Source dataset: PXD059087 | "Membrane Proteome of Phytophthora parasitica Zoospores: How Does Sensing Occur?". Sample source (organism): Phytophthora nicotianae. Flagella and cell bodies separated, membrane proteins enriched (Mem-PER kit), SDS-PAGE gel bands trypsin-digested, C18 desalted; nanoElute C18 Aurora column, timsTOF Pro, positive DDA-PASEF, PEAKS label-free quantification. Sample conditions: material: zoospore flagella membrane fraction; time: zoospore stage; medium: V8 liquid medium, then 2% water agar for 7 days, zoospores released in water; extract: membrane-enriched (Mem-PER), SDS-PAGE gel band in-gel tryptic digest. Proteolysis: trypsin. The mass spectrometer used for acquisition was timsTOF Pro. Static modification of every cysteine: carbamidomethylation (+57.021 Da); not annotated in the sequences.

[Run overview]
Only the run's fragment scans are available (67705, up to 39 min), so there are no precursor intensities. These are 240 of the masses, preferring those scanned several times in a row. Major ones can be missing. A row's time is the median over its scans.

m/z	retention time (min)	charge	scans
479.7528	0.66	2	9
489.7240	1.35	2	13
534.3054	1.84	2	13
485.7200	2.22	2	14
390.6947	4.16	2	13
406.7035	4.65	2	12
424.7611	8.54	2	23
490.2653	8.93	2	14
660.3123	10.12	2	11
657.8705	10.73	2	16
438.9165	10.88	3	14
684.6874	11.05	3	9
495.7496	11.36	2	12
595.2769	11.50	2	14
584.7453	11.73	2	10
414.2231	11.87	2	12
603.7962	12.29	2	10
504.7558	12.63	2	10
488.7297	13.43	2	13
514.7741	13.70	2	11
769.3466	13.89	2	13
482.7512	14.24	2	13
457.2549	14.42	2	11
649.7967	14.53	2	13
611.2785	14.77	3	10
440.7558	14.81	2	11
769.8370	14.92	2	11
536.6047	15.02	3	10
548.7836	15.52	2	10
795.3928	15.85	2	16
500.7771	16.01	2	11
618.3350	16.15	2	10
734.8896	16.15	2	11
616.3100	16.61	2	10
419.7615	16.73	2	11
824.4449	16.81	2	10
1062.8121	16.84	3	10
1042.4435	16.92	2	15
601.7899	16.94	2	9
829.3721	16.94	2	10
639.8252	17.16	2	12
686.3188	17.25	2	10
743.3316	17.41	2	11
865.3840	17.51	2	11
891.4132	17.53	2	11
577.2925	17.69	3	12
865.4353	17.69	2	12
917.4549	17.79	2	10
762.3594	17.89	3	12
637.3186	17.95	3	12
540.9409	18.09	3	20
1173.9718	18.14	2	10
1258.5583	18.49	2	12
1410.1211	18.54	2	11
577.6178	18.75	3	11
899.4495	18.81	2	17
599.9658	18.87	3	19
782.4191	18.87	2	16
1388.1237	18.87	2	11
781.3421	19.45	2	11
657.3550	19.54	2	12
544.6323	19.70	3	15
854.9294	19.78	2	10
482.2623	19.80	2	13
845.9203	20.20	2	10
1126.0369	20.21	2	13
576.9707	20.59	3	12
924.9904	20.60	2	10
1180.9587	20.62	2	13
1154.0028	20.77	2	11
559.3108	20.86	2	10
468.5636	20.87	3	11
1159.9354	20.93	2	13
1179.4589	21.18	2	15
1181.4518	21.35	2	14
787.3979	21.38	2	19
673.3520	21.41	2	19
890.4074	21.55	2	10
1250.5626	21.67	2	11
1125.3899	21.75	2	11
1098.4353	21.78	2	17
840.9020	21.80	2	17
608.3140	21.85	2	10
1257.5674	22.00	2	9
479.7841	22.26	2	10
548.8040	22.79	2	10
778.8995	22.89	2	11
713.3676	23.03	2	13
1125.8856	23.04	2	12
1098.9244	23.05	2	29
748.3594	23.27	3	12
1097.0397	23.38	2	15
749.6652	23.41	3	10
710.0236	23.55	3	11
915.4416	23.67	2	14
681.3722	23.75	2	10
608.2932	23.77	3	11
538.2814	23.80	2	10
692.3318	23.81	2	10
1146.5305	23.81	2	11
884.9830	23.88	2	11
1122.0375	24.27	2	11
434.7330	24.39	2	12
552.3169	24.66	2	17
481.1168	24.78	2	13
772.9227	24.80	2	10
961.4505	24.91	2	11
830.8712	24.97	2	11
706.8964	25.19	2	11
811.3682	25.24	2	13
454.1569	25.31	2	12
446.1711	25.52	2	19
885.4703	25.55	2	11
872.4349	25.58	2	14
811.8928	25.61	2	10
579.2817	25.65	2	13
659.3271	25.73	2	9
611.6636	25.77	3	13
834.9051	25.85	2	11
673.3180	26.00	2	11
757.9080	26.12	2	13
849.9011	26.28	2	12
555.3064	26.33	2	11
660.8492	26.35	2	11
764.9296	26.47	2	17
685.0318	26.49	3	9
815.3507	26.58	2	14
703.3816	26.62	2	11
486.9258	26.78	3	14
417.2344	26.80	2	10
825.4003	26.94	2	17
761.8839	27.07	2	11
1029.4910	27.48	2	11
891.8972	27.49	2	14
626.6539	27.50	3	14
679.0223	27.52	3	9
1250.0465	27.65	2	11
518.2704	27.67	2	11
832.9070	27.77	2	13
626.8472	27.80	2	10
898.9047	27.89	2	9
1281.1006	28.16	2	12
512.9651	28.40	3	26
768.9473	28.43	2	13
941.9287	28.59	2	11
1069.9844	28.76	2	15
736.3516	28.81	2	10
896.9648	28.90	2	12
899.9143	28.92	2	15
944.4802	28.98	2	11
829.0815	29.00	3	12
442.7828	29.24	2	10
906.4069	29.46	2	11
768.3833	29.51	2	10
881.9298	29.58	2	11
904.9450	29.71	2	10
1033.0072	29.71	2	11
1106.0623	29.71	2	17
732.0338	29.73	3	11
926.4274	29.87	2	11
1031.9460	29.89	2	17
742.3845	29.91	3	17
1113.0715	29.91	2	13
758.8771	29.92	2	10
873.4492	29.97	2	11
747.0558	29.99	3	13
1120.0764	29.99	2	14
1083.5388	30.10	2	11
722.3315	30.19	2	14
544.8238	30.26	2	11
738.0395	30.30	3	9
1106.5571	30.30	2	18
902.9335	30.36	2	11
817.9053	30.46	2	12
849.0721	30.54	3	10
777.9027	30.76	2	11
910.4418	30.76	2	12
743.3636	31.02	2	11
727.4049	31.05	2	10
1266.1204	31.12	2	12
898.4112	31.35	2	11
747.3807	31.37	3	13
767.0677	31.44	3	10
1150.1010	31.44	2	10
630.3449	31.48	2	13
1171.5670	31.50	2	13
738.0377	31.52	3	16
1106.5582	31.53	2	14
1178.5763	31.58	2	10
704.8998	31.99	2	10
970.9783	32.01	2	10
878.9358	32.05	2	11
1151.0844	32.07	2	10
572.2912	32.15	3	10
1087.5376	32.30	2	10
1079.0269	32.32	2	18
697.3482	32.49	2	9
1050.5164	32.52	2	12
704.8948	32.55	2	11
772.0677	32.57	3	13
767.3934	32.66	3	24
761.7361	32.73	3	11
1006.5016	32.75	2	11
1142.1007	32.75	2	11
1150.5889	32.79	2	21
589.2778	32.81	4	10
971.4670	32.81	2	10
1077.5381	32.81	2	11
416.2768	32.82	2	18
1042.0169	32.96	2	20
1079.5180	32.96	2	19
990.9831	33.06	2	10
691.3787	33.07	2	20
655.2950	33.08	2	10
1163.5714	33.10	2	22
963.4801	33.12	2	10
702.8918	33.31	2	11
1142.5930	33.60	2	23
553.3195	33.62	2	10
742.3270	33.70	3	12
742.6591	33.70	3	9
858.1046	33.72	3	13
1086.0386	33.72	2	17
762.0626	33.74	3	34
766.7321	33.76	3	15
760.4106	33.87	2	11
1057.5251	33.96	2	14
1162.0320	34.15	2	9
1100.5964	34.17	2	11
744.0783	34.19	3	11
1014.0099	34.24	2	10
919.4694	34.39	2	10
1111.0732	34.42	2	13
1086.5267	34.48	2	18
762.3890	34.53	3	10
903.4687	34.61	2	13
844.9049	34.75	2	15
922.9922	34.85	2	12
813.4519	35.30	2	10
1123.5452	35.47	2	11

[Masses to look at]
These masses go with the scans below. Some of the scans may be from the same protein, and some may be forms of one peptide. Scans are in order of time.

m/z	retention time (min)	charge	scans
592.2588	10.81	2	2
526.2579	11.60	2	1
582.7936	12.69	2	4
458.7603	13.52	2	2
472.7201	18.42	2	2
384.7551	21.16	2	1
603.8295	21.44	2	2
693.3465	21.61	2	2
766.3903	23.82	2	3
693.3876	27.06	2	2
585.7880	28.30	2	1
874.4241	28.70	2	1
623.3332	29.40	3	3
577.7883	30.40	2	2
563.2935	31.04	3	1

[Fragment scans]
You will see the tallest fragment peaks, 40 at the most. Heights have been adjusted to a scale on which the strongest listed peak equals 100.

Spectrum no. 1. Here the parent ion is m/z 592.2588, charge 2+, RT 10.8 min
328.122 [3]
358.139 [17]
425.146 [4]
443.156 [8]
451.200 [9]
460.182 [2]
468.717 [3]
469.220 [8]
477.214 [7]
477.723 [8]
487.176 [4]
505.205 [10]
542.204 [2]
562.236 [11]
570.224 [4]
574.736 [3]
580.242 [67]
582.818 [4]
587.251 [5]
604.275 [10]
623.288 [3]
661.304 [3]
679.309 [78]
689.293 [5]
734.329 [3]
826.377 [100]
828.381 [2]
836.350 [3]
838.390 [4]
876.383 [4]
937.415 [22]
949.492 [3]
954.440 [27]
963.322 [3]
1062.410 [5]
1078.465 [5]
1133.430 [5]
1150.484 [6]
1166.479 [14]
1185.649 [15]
Match: DNQFVECSGK (99%)
Protein: Calcineurin-like phosphoesterase domain-containing protein (L915_15192, W2IFL8)
Fragment matches:
y4: 451.200
y5: 580.242
y6: 679.309
y7: 826.377
y8: 954.440
y8²⁺: 477.723
b3: 358.139
b4: 505.205
b5: 604.275
y5-H2O: 562.236
y6-H2O: 661.304
y8-NH3: 937.415
y8-H2O²⁺: 468.717
b5-NH3: 587.251
a4: 477.214

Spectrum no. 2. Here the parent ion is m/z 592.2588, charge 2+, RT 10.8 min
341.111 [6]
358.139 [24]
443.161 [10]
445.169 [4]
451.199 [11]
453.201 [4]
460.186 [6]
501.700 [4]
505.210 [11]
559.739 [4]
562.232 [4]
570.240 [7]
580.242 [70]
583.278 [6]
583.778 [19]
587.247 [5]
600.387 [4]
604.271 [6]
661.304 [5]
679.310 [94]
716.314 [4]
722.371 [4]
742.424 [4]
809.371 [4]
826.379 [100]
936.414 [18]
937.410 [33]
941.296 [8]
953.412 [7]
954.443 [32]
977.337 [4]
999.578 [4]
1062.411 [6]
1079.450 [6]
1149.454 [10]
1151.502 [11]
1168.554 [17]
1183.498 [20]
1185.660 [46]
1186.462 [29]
Same precursor as scan 1 and at about the same time. The peaks in common include scan 1's b3, b4, b5, y4, y5, y6, y7 and y8.
Match: DNQFVECSGK (99%)
Protein: Calcineurin-like phosphoesterase domain-containing protein (L915_15192, W2IFL8)
Fragment matches:
y4: 451.199
y5: 580.242
y6: 679.310
y7: 826.379
y8: 954.443
b3: 358.139
b4: 505.210
b5: 604.271
y5-H2O: 562.232
y6-H2O: 661.304
y8-H2O: 936.414
y8-NH3: 937.410
b3-NH3: 341.111
b5-NH3: 587.247

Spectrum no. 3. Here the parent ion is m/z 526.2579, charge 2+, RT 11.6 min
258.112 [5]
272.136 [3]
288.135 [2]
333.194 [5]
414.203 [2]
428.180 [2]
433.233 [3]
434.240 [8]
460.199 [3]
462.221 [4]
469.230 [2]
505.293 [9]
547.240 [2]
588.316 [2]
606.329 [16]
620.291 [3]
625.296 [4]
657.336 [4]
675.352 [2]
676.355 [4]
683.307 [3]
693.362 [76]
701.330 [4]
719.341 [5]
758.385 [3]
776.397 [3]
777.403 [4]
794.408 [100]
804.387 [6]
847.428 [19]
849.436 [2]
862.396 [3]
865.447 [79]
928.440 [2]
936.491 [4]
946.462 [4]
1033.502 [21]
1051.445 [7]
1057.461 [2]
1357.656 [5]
Match: DAATSTATWK (99%)
Protein: Calcineurin-like phosphoesterase domain-containing protein (L915_15192, W2IFL8)
Fragment matches:
y2: 333.194
y3: 434.240
y5: 606.329
y6: 693.362
y7: 794.408
y8: 865.447
y8²⁺: 433.233
y9: 936.491
b3: 258.112
b6: 547.240
y5-H2O: 588.316
y6-H2O: 675.352
y7-H2O: 776.397
y8-H2O: 847.428
b5-H2O: 428.180
internal TW: 288.135

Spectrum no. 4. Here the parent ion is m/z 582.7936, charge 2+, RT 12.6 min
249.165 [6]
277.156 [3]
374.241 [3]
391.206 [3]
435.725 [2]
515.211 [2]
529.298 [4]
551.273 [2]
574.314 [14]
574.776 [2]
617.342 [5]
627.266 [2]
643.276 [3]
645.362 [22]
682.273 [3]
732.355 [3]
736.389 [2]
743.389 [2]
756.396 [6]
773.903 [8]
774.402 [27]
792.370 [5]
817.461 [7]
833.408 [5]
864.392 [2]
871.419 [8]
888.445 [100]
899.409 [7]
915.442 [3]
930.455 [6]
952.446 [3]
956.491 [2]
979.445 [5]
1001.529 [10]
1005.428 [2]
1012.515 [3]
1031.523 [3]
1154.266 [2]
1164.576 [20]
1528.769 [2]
Match: YINEAEAAGVK (90%)
Protein: methylmalonate-semialdehyde dehydrogenase (CoA acylating) (L917_14246, W2KMN8)
Fragment matches:
y4: 374.241
y7: 645.362
y8: 774.402
y9: 888.445
y10: 1001.529
b2: 277.156
y8-H2O: 756.396
y9-NH3: 871.419
y9-H2O²⁺: 435.725
Probable co-eluting peptide: TVVRPYTPTNVNEEK, charge 3, m/z 582.97; its peaks: y6 732.355, b7 817.461, y7 833.408, y8 930.455

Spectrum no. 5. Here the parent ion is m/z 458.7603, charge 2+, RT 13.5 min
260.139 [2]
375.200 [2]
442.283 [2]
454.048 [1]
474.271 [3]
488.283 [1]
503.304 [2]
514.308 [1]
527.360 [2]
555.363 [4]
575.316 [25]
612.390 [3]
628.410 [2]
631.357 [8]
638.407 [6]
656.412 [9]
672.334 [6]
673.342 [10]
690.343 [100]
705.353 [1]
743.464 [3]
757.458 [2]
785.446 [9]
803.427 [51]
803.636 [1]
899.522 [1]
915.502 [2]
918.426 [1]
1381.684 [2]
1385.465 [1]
Match: IIDTGIER (90%)
Protein: NADP-dependent oxidoreductase domain-containing protein (L914_11010, W2N4H7)
Fragment matches:
y4: 474.271
y5: 575.316
y6: 690.343
y7: 803.427
y6-H2O: 672.334

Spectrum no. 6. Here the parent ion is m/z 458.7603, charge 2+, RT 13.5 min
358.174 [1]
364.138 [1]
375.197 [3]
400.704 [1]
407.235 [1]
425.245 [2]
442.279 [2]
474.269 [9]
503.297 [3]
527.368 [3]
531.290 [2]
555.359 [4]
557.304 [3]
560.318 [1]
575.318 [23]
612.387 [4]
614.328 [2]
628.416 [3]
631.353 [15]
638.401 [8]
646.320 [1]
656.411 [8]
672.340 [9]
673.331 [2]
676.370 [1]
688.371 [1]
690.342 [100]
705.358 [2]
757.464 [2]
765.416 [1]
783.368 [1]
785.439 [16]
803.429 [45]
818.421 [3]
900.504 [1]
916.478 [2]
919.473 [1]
Same precursor as scan 5 and at about the same time. Shared peaks include that scan's y4, y5, y6 and y7.
Match: IIDTGIER (90%)
Protein: NADP-dependent oxidoreductase domain-containing protein (L914_11010, W2N4H7)
Fragment matches:
y4: 474.269
y5: 575.318
y6: 690.342
y7: 803.429
y5-H2O: 557.304
y6-H2O: 672.340
b4-H2O: 425.245

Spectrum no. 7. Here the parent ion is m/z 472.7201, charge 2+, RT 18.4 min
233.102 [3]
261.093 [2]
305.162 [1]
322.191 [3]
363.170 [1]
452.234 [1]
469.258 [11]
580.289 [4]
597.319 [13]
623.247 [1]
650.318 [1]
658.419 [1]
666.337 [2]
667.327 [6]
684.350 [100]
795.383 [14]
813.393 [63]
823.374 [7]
Match: MESQFFR (99%)
Protein: Alpha-mannosidase (L917_08049, W2L8Z6)
Fragment matches:
y2: 322.191
y3: 469.258
y4: 597.319
y5: 684.350
y6: 813.393
b2: 261.093
b5: 623.247
y2-NH3: 305.162
y3-NH3: 452.234
y4-NH3: 580.289
y5-H2O: 666.337
y5-NH3: 667.327
y6-H2O: 795.383
internal SQF: 363.170

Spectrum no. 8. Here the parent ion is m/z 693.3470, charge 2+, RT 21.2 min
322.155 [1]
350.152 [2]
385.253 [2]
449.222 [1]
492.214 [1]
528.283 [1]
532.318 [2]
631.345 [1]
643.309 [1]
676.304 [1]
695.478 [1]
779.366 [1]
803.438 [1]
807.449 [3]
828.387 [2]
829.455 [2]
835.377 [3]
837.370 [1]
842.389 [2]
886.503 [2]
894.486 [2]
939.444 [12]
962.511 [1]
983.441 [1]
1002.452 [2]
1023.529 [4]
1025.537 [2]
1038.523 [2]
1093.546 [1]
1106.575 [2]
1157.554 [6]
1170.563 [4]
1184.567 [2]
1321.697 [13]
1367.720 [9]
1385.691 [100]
Match: SKM(ox)ESQFFRPL (90%)
Protein: Alpha-mannosidase (L917_08049, W2L8Z6)
Fragment matches:
y3: 385.253
y4: 532.318
y6: 807.449
y7: 894.486
y8: 1023.529
y9: 1170.563
b4: 492.214
b9: 1157.554
b6-CH4SO: 643.309
b8-H2O: 983.441
b9-CH4SO: 1093.546
parent: 1385.691

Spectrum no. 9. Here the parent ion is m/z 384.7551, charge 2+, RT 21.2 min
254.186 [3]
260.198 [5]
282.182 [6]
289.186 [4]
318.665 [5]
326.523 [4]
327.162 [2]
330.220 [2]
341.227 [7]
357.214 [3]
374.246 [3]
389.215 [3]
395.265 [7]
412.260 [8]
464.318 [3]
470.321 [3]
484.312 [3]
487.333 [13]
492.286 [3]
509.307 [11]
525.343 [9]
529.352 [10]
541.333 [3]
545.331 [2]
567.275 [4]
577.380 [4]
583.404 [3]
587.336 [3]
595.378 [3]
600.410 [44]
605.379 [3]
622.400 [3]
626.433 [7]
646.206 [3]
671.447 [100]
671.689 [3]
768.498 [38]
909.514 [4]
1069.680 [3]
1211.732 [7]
Match: PALLNIK (50%) or PALINIK (50%)
The sequence fits with Ile and with Leu.
Protein: Calcineurin-like phosphoesterase domain-containing protein (L915_15192, W2IFL8)
Fragment matches (best match):
y2: 260.198
y3: 374.246
y4: 487.333
y5: 600.410
y6: 671.447
b3: 282.182
b4: 395.265
b5: 509.307
b6: 622.400
y3-NH3: 357.214
b5-NH3: 492.286
a3: 254.186
parent: 768.498
internal ALLN: 412.260

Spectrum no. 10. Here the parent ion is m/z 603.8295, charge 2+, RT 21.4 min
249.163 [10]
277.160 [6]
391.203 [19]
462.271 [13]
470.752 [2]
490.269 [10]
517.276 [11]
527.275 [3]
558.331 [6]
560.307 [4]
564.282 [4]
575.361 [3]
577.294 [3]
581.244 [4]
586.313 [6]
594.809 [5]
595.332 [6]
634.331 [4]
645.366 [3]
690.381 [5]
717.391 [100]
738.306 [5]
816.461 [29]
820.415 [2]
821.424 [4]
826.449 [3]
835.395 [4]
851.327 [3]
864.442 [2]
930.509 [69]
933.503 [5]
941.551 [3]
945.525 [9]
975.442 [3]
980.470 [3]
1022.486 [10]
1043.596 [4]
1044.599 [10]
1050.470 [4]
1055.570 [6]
Match: YLNVISPSTGR (99%)
Protein: methylmalonate-semialdehyde dehydrogenase (CoA acylating) (L917_14246, W2KMN8)
Fragment matches:
y5: 517.276
y7: 717.391
y8: 816.461
y9: 930.509
y10: 1043.596
b2: 277.160
b3: 391.203
b4: 490.269
b6: 690.381
a2: 249.163
a4: 462.271

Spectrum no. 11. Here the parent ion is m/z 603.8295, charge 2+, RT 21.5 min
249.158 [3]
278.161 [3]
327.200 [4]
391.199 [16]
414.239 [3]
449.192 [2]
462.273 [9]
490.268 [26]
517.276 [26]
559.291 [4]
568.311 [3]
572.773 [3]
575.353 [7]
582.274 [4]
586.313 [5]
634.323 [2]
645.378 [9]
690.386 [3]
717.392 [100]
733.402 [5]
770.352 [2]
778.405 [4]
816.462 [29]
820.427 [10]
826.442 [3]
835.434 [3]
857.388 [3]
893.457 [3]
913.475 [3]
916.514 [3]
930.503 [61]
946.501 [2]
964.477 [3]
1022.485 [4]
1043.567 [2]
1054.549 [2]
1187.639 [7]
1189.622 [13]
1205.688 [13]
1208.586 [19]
The same precursor as scan 10 and at about the same time. Shared peaks include that scan's b3, b4, b6, y5, y7, y8 and y9.
Match: YLNVISPSTGR (99%)
Protein: methylmalonate-semialdehyde dehydrogenase (CoA acylating) (L917_14246, W2KMN8)
Fragment matches:
y5: 517.276
y7: 717.392
y8: 816.462
y9: 930.503
b3: 391.199
b4: 490.268
b6: 690.386
y9-NH3: 913.475
a2: 249.158
a4: 462.273
internal NVIS: 414.239

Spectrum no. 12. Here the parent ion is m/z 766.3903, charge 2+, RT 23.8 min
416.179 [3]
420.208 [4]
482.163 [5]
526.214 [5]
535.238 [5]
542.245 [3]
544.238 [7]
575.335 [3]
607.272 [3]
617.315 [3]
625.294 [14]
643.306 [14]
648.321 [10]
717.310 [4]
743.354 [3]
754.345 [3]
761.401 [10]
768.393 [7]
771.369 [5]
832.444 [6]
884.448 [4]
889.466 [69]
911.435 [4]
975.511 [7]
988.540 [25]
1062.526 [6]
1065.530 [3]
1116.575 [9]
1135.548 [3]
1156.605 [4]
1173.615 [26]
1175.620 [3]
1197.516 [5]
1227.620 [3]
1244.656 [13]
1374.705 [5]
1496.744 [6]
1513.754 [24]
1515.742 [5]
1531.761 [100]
Match: GTEAGQVGALIDEGSK (99%)
Protein: methylmalonate-semialdehyde dehydrogenase (CoA acylating) (L917_14246, W2KMN8)
Fragment matches:
y4: 420.208
y5: 535.238
y6: 648.321
y7: 761.401
y8: 832.444
y9: 889.466
y10: 988.540
y12: 1173.615
y13: 1244.656
b5: 416.179
b6: 544.238
b7: 643.306
b9: 771.369
b10: 884.448
y13-NH3: 1227.620
b7-H2O: 625.294
b9-NH3: 754.345
parent: 1531.761

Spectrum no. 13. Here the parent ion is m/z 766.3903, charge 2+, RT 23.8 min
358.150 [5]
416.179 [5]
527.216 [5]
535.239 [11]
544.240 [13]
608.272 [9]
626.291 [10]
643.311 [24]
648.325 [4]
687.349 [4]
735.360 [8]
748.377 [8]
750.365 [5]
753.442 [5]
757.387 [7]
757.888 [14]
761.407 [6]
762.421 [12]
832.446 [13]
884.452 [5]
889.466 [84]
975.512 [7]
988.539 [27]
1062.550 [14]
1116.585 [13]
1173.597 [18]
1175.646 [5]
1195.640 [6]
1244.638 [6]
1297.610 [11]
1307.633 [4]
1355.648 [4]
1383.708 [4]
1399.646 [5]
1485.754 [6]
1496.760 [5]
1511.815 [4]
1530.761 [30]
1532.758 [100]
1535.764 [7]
Same precursor as scan 12 and at about the same time. Recurring here: that scan's y5, y6, y7, y8, y9, y10, y12 and y13.
Match: GTEAGQVGALIDEGSK (99%)
Protein: methylmalonate-semialdehyde dehydrogenase (CoA acylating) (L917_14246, W2KMN8)
Fragment matches:
y5: 535.239
y6: 648.325
y7: 761.407
y8: 832.446
y9: 889.466
y10: 988.539
y11: 1116.585
y12: 1173.597
y13: 1244.638
y14²⁺: 687.349
b5: 416.179
b6: 544.240
b7: 643.311
b10: 884.452
b6-NH3: 527.216
parent-H2O²⁺: 757.387

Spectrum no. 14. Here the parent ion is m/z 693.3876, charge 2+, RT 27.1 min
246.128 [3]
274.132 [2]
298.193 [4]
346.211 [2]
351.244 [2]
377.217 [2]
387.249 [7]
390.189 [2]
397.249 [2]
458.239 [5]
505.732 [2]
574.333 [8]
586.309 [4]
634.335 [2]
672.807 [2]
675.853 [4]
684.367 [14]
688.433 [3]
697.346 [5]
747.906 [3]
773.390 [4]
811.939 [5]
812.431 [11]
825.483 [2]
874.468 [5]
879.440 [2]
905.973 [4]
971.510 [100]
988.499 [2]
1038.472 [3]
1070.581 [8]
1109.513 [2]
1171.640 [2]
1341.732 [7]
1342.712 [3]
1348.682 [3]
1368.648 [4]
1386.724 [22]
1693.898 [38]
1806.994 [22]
Match: LTTVPWNQSAIR (90%)
Protein: WD repeat-containing protein (AM587_10015590, A0A0W8CDI1)
Fragment matches:
y5: 574.333
y7: 874.468
y8: 971.510
y9: 1070.581
y10: 1171.640
y10²⁺: 586.309
b7: 812.431
b4-H2O: 397.249
parent-H2O²⁺: 684.367

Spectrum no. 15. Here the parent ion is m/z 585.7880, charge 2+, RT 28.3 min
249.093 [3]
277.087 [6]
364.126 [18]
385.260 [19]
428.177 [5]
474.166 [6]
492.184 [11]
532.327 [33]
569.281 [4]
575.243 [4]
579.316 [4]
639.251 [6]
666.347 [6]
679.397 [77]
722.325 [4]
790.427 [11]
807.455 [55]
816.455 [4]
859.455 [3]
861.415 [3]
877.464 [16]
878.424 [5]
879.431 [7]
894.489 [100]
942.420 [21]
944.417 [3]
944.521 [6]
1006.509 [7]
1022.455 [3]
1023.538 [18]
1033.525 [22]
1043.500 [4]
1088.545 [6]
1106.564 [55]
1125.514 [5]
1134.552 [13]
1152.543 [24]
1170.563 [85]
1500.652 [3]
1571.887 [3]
Relative to scan 8, this peptide measures about 215.12 Da lighter. Shared peaks include that scan's y3, y4, y6, y7 and y8. Moved by the same mass: scan 8's b9 to 942.420 (b7 here).
Match: M(ox)ESQFFRPL (99%)
Protein: Alpha-mannosidase (L917_08049, W2L8Z6)
Fragment matches:
y3: 385.260
y4: 532.327
y5: 679.397
y6: 807.455
y7: 894.489
y8: 1023.538
b2: 277.087
b4: 492.184
b5: 639.251
b7: 942.420
y6-NH3: 790.427
y7-NH3: 877.464
y8-NH3: 1006.509
b4-CH4SO: 428.177
b4-H2O: 474.166
b7-CH4SO: 878.424
b8-NH3: 1022.455
a2: 249.093
parent: 1170.563

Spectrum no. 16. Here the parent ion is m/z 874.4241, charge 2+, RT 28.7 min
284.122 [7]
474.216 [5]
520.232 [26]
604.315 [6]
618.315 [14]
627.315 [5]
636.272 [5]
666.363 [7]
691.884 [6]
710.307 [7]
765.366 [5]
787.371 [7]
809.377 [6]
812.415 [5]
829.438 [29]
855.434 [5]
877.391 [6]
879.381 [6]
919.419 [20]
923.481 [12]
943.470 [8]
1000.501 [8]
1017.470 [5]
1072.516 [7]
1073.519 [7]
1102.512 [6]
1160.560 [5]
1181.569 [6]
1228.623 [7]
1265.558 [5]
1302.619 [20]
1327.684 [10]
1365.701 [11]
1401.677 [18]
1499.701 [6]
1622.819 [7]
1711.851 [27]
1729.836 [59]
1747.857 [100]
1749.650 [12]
Match: AFQVTEENPLVGCAGR (90%)
Protein: Uracil catabolism protein 4 (L914_06969, W2NIR4)
Fragment matches:
y5: 520.232
y8: 829.438
y9: 943.470
y10: 1072.516
y12: 1302.619
y13: 1401.677
y14²⁺: 765.366
b8: 919.419
b11: 1228.623
y8-NH3: 812.415
b7-H2O: 787.371
b14-NH3: 1499.701
parent: 1747.857
y10 M+1: 1073.519

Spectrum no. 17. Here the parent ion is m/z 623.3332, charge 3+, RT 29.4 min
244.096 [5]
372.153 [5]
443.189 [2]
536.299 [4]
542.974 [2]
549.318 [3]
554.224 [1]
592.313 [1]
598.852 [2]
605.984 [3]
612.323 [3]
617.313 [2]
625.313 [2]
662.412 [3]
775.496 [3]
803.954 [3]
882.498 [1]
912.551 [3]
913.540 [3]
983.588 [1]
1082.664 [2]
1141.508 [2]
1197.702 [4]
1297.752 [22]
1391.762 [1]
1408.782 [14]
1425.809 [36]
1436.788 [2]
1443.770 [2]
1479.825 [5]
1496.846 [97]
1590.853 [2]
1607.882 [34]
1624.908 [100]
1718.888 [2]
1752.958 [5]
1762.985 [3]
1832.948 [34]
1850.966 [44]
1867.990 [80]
Match: DQQAQTNVAHLLTLSTK (99%)
Protein: Calcineurin-like phosphoesterase domain-containing protein (L915_15192, W2IFL8)
Fragment matches:
y5: 549.318
y6: 662.412
y7: 775.496
y8: 912.551
y9: 983.588
y10: 1082.664
y11²⁺: 598.852
y12: 1297.752
y13: 1425.809
y14: 1496.846
y15: 1624.908
y16: 1752.958
b2: 244.096
b3: 372.153
b4: 443.189
y13-NH3: 1408.782
y14-NH3: 1479.825
y15-NH3: 1607.882
y15-H2O²⁺: 803.954
b5-NH3: 554.224
parent: 1867.990

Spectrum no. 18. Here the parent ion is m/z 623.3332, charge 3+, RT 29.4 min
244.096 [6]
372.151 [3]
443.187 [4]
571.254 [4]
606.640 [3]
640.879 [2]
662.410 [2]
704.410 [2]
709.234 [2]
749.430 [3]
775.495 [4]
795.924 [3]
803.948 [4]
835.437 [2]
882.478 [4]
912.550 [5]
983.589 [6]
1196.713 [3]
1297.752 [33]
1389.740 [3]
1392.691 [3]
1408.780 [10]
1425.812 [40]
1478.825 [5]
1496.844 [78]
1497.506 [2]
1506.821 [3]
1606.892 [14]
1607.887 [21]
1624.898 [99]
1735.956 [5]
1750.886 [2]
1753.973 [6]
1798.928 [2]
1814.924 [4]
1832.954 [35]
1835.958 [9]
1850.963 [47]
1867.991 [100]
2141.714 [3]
The same precursor as scan 17 and at about the same time. Recurring here: that scan's y6, y7, y8, y9, y12, y13, y14 and y15.
Match: DQQAQTNVAHLLTLSTK (99%)
Protein: Calcineurin-like phosphoesterase domain-containing protein (L915_15192, W2IFL8)
Fragment matches:
y6: 662.410
y7: 775.495
y8: 912.550
y9: 983.589
y11: 1196.713
y12: 1297.752
y13: 1425.812
y14: 1496.844
y15: 1624.898
b2: 244.096
b3: 372.151
b4: 443.187
b5: 571.254
y13-NH3: 1408.780
y13-H2O²⁺: 704.410
y14-H2O: 1478.825
y15-H2O: 1606.892
y15-NH3: 1607.887
y15-H2O²⁺: 803.948
y16-NH3: 1735.956
parent: 1867.991

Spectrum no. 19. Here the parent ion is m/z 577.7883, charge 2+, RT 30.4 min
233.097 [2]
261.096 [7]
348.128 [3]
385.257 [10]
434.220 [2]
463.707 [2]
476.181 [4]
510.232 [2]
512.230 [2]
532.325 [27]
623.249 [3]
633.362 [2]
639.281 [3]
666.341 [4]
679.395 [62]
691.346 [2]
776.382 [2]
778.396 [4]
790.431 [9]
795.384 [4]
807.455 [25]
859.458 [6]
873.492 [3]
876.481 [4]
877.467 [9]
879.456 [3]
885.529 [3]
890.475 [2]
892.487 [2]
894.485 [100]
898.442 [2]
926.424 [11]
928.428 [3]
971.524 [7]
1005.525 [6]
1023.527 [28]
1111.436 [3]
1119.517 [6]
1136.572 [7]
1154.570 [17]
Against scan 15, this peptide measures about 16.00 Da lighter. Shared peaks include that scan's y3, y4, y5, y6, y7 and y8. Shifted by that mass: scan 15's b4 to 476.181, b5 to 623.249, b7 to 926.424.
Match: MESQFFRPL (99%)
Protein: Alpha-mannosidase (L917_08049, W2L8Z6)
Fragment matches:
y3: 385.257
y4: 532.325
y5: 679.395
y6: 807.455
y7: 894.485
y8: 1023.527
b3: 348.128
b4: 476.181
b5: 623.249
b7: 926.424
b7²⁺: 463.707
y6-NH3: 790.431
y7-H2O: 876.481
y7-NH3: 877.467
y8-H2O: 1005.525
a2: 233.097
parent: 1154.570
internal SQFF: 510.232

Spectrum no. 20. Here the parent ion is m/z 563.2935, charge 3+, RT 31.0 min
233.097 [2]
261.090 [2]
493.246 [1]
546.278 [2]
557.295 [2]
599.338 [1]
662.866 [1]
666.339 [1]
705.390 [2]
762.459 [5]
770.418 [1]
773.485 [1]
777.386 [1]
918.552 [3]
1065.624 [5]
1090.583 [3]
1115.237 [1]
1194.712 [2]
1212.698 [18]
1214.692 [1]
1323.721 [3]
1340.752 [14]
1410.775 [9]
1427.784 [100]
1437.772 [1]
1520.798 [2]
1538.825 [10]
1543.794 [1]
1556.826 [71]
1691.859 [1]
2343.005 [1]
Against scan 19, the neutral mass is about 533.30 Da heavier. Moved by the same mass: scan 19's y3 to 918.552 (y7 here), y4 to 1065.624 (y8 here), y5 to 1212.698 (y9 here), y6 to 1340.752 (y10 here), y7 to 1427.784 (y11 here).
Match: MESQFFRPLTIYR (99%)
Protein: Alpha-mannosidase (L917_08049, W2L8Z6)
Fragment matches:
y6: 762.459
y7: 918.552
y8: 1065.624
y9: 1212.698
y10: 1340.752
y11: 1427.784
y12: 1556.826
b2: 261.090
y10-NH3: 1323.721
y11-NH3: 1410.775
y11-H2O²⁺: 705.390
y12-H2O: 1538.825
a2: 233.097
parent-H2O³⁺: 557.295

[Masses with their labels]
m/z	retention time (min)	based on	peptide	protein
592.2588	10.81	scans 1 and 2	DNQFVECSGK	Calcineurin-like phosphoesterase domain-containing protein (W2IFL8)
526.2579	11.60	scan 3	DAATSTATWK	Calcineurin-like phosphoesterase domain-containing protein (W2IFL8)
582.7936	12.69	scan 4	YINEAEAAGVK	methylmalonate-semialdehyde dehydrogenase (CoA acylating) (W2KMN8)
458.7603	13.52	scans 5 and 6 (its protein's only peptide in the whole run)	IIDTGIER	NADP-dependent oxidoreductase domain-containing protein (W2N4H7) (rests on one peptide)
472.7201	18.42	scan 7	MESQFFR	Alpha-mannosidase (W2L8Z6)
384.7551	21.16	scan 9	PALLNIK (I or L uncertain)	Calcineurin-like phosphoesterase domain-containing protein (W2IFL8)
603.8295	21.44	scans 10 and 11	YLNVISPSTGR	methylmalonate-semialdehyde dehydrogenase (CoA acylating) (W2KMN8)
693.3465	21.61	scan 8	SKM(ox)ESQFFRPL	Alpha-mannosidase (W2L8Z6)
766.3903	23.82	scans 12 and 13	GTEAGQVGALIDEGSK	methylmalonate-semialdehyde dehydrogenase (CoA acylating) (W2KMN8)
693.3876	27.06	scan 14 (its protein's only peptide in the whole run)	LTTVPWNQSAIR	WD repeat-containing protein (A0A0W8CDI1) (rests on one peptide)
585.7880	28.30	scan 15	M(ox)ESQFFRPL	Alpha-mannosidase (W2L8Z6)
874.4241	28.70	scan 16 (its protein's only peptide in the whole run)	AFQVTEENPLVGCAGR	Uracil catabolism protein 4 (W2NIR4) (rests on one peptide)
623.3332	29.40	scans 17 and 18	DQQAQTNVAHLLTLSTK	Calcineurin-like phosphoesterase domain-containing protein (W2IFL8)
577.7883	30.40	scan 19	MESQFFRPL	Alpha-mannosidase (W2L8Z6)
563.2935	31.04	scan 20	MESQFFRPLTIYR	Alpha-mannosidase (W2L8Z6)

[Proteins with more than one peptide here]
- Scans 1, 2, 3, 9, 17 and 18: 4 peptides of Calcineurin-like phosphoesterase domain-containing protein (L915_15192, W2IFL8). These scans cover residues 125-141, 180-186, 207-216 and 335-344 of its 485 residues.
- Scans 4, 10, 11, 12 and 13: 3 peptides of methylmalonate-semialdehyde dehydrogenase (CoA acylating) (L917_14246, W2KMN8). These scans cover residues 33-43, 322-337 and 343-353 of its 505 residues.
- Scans 7, 8, 15, 19 and 20: 4 peptides of Alpha-mannosidase (L917_08049, W2L8Z6). These scans cover residues 863-877 of its 1043 residues.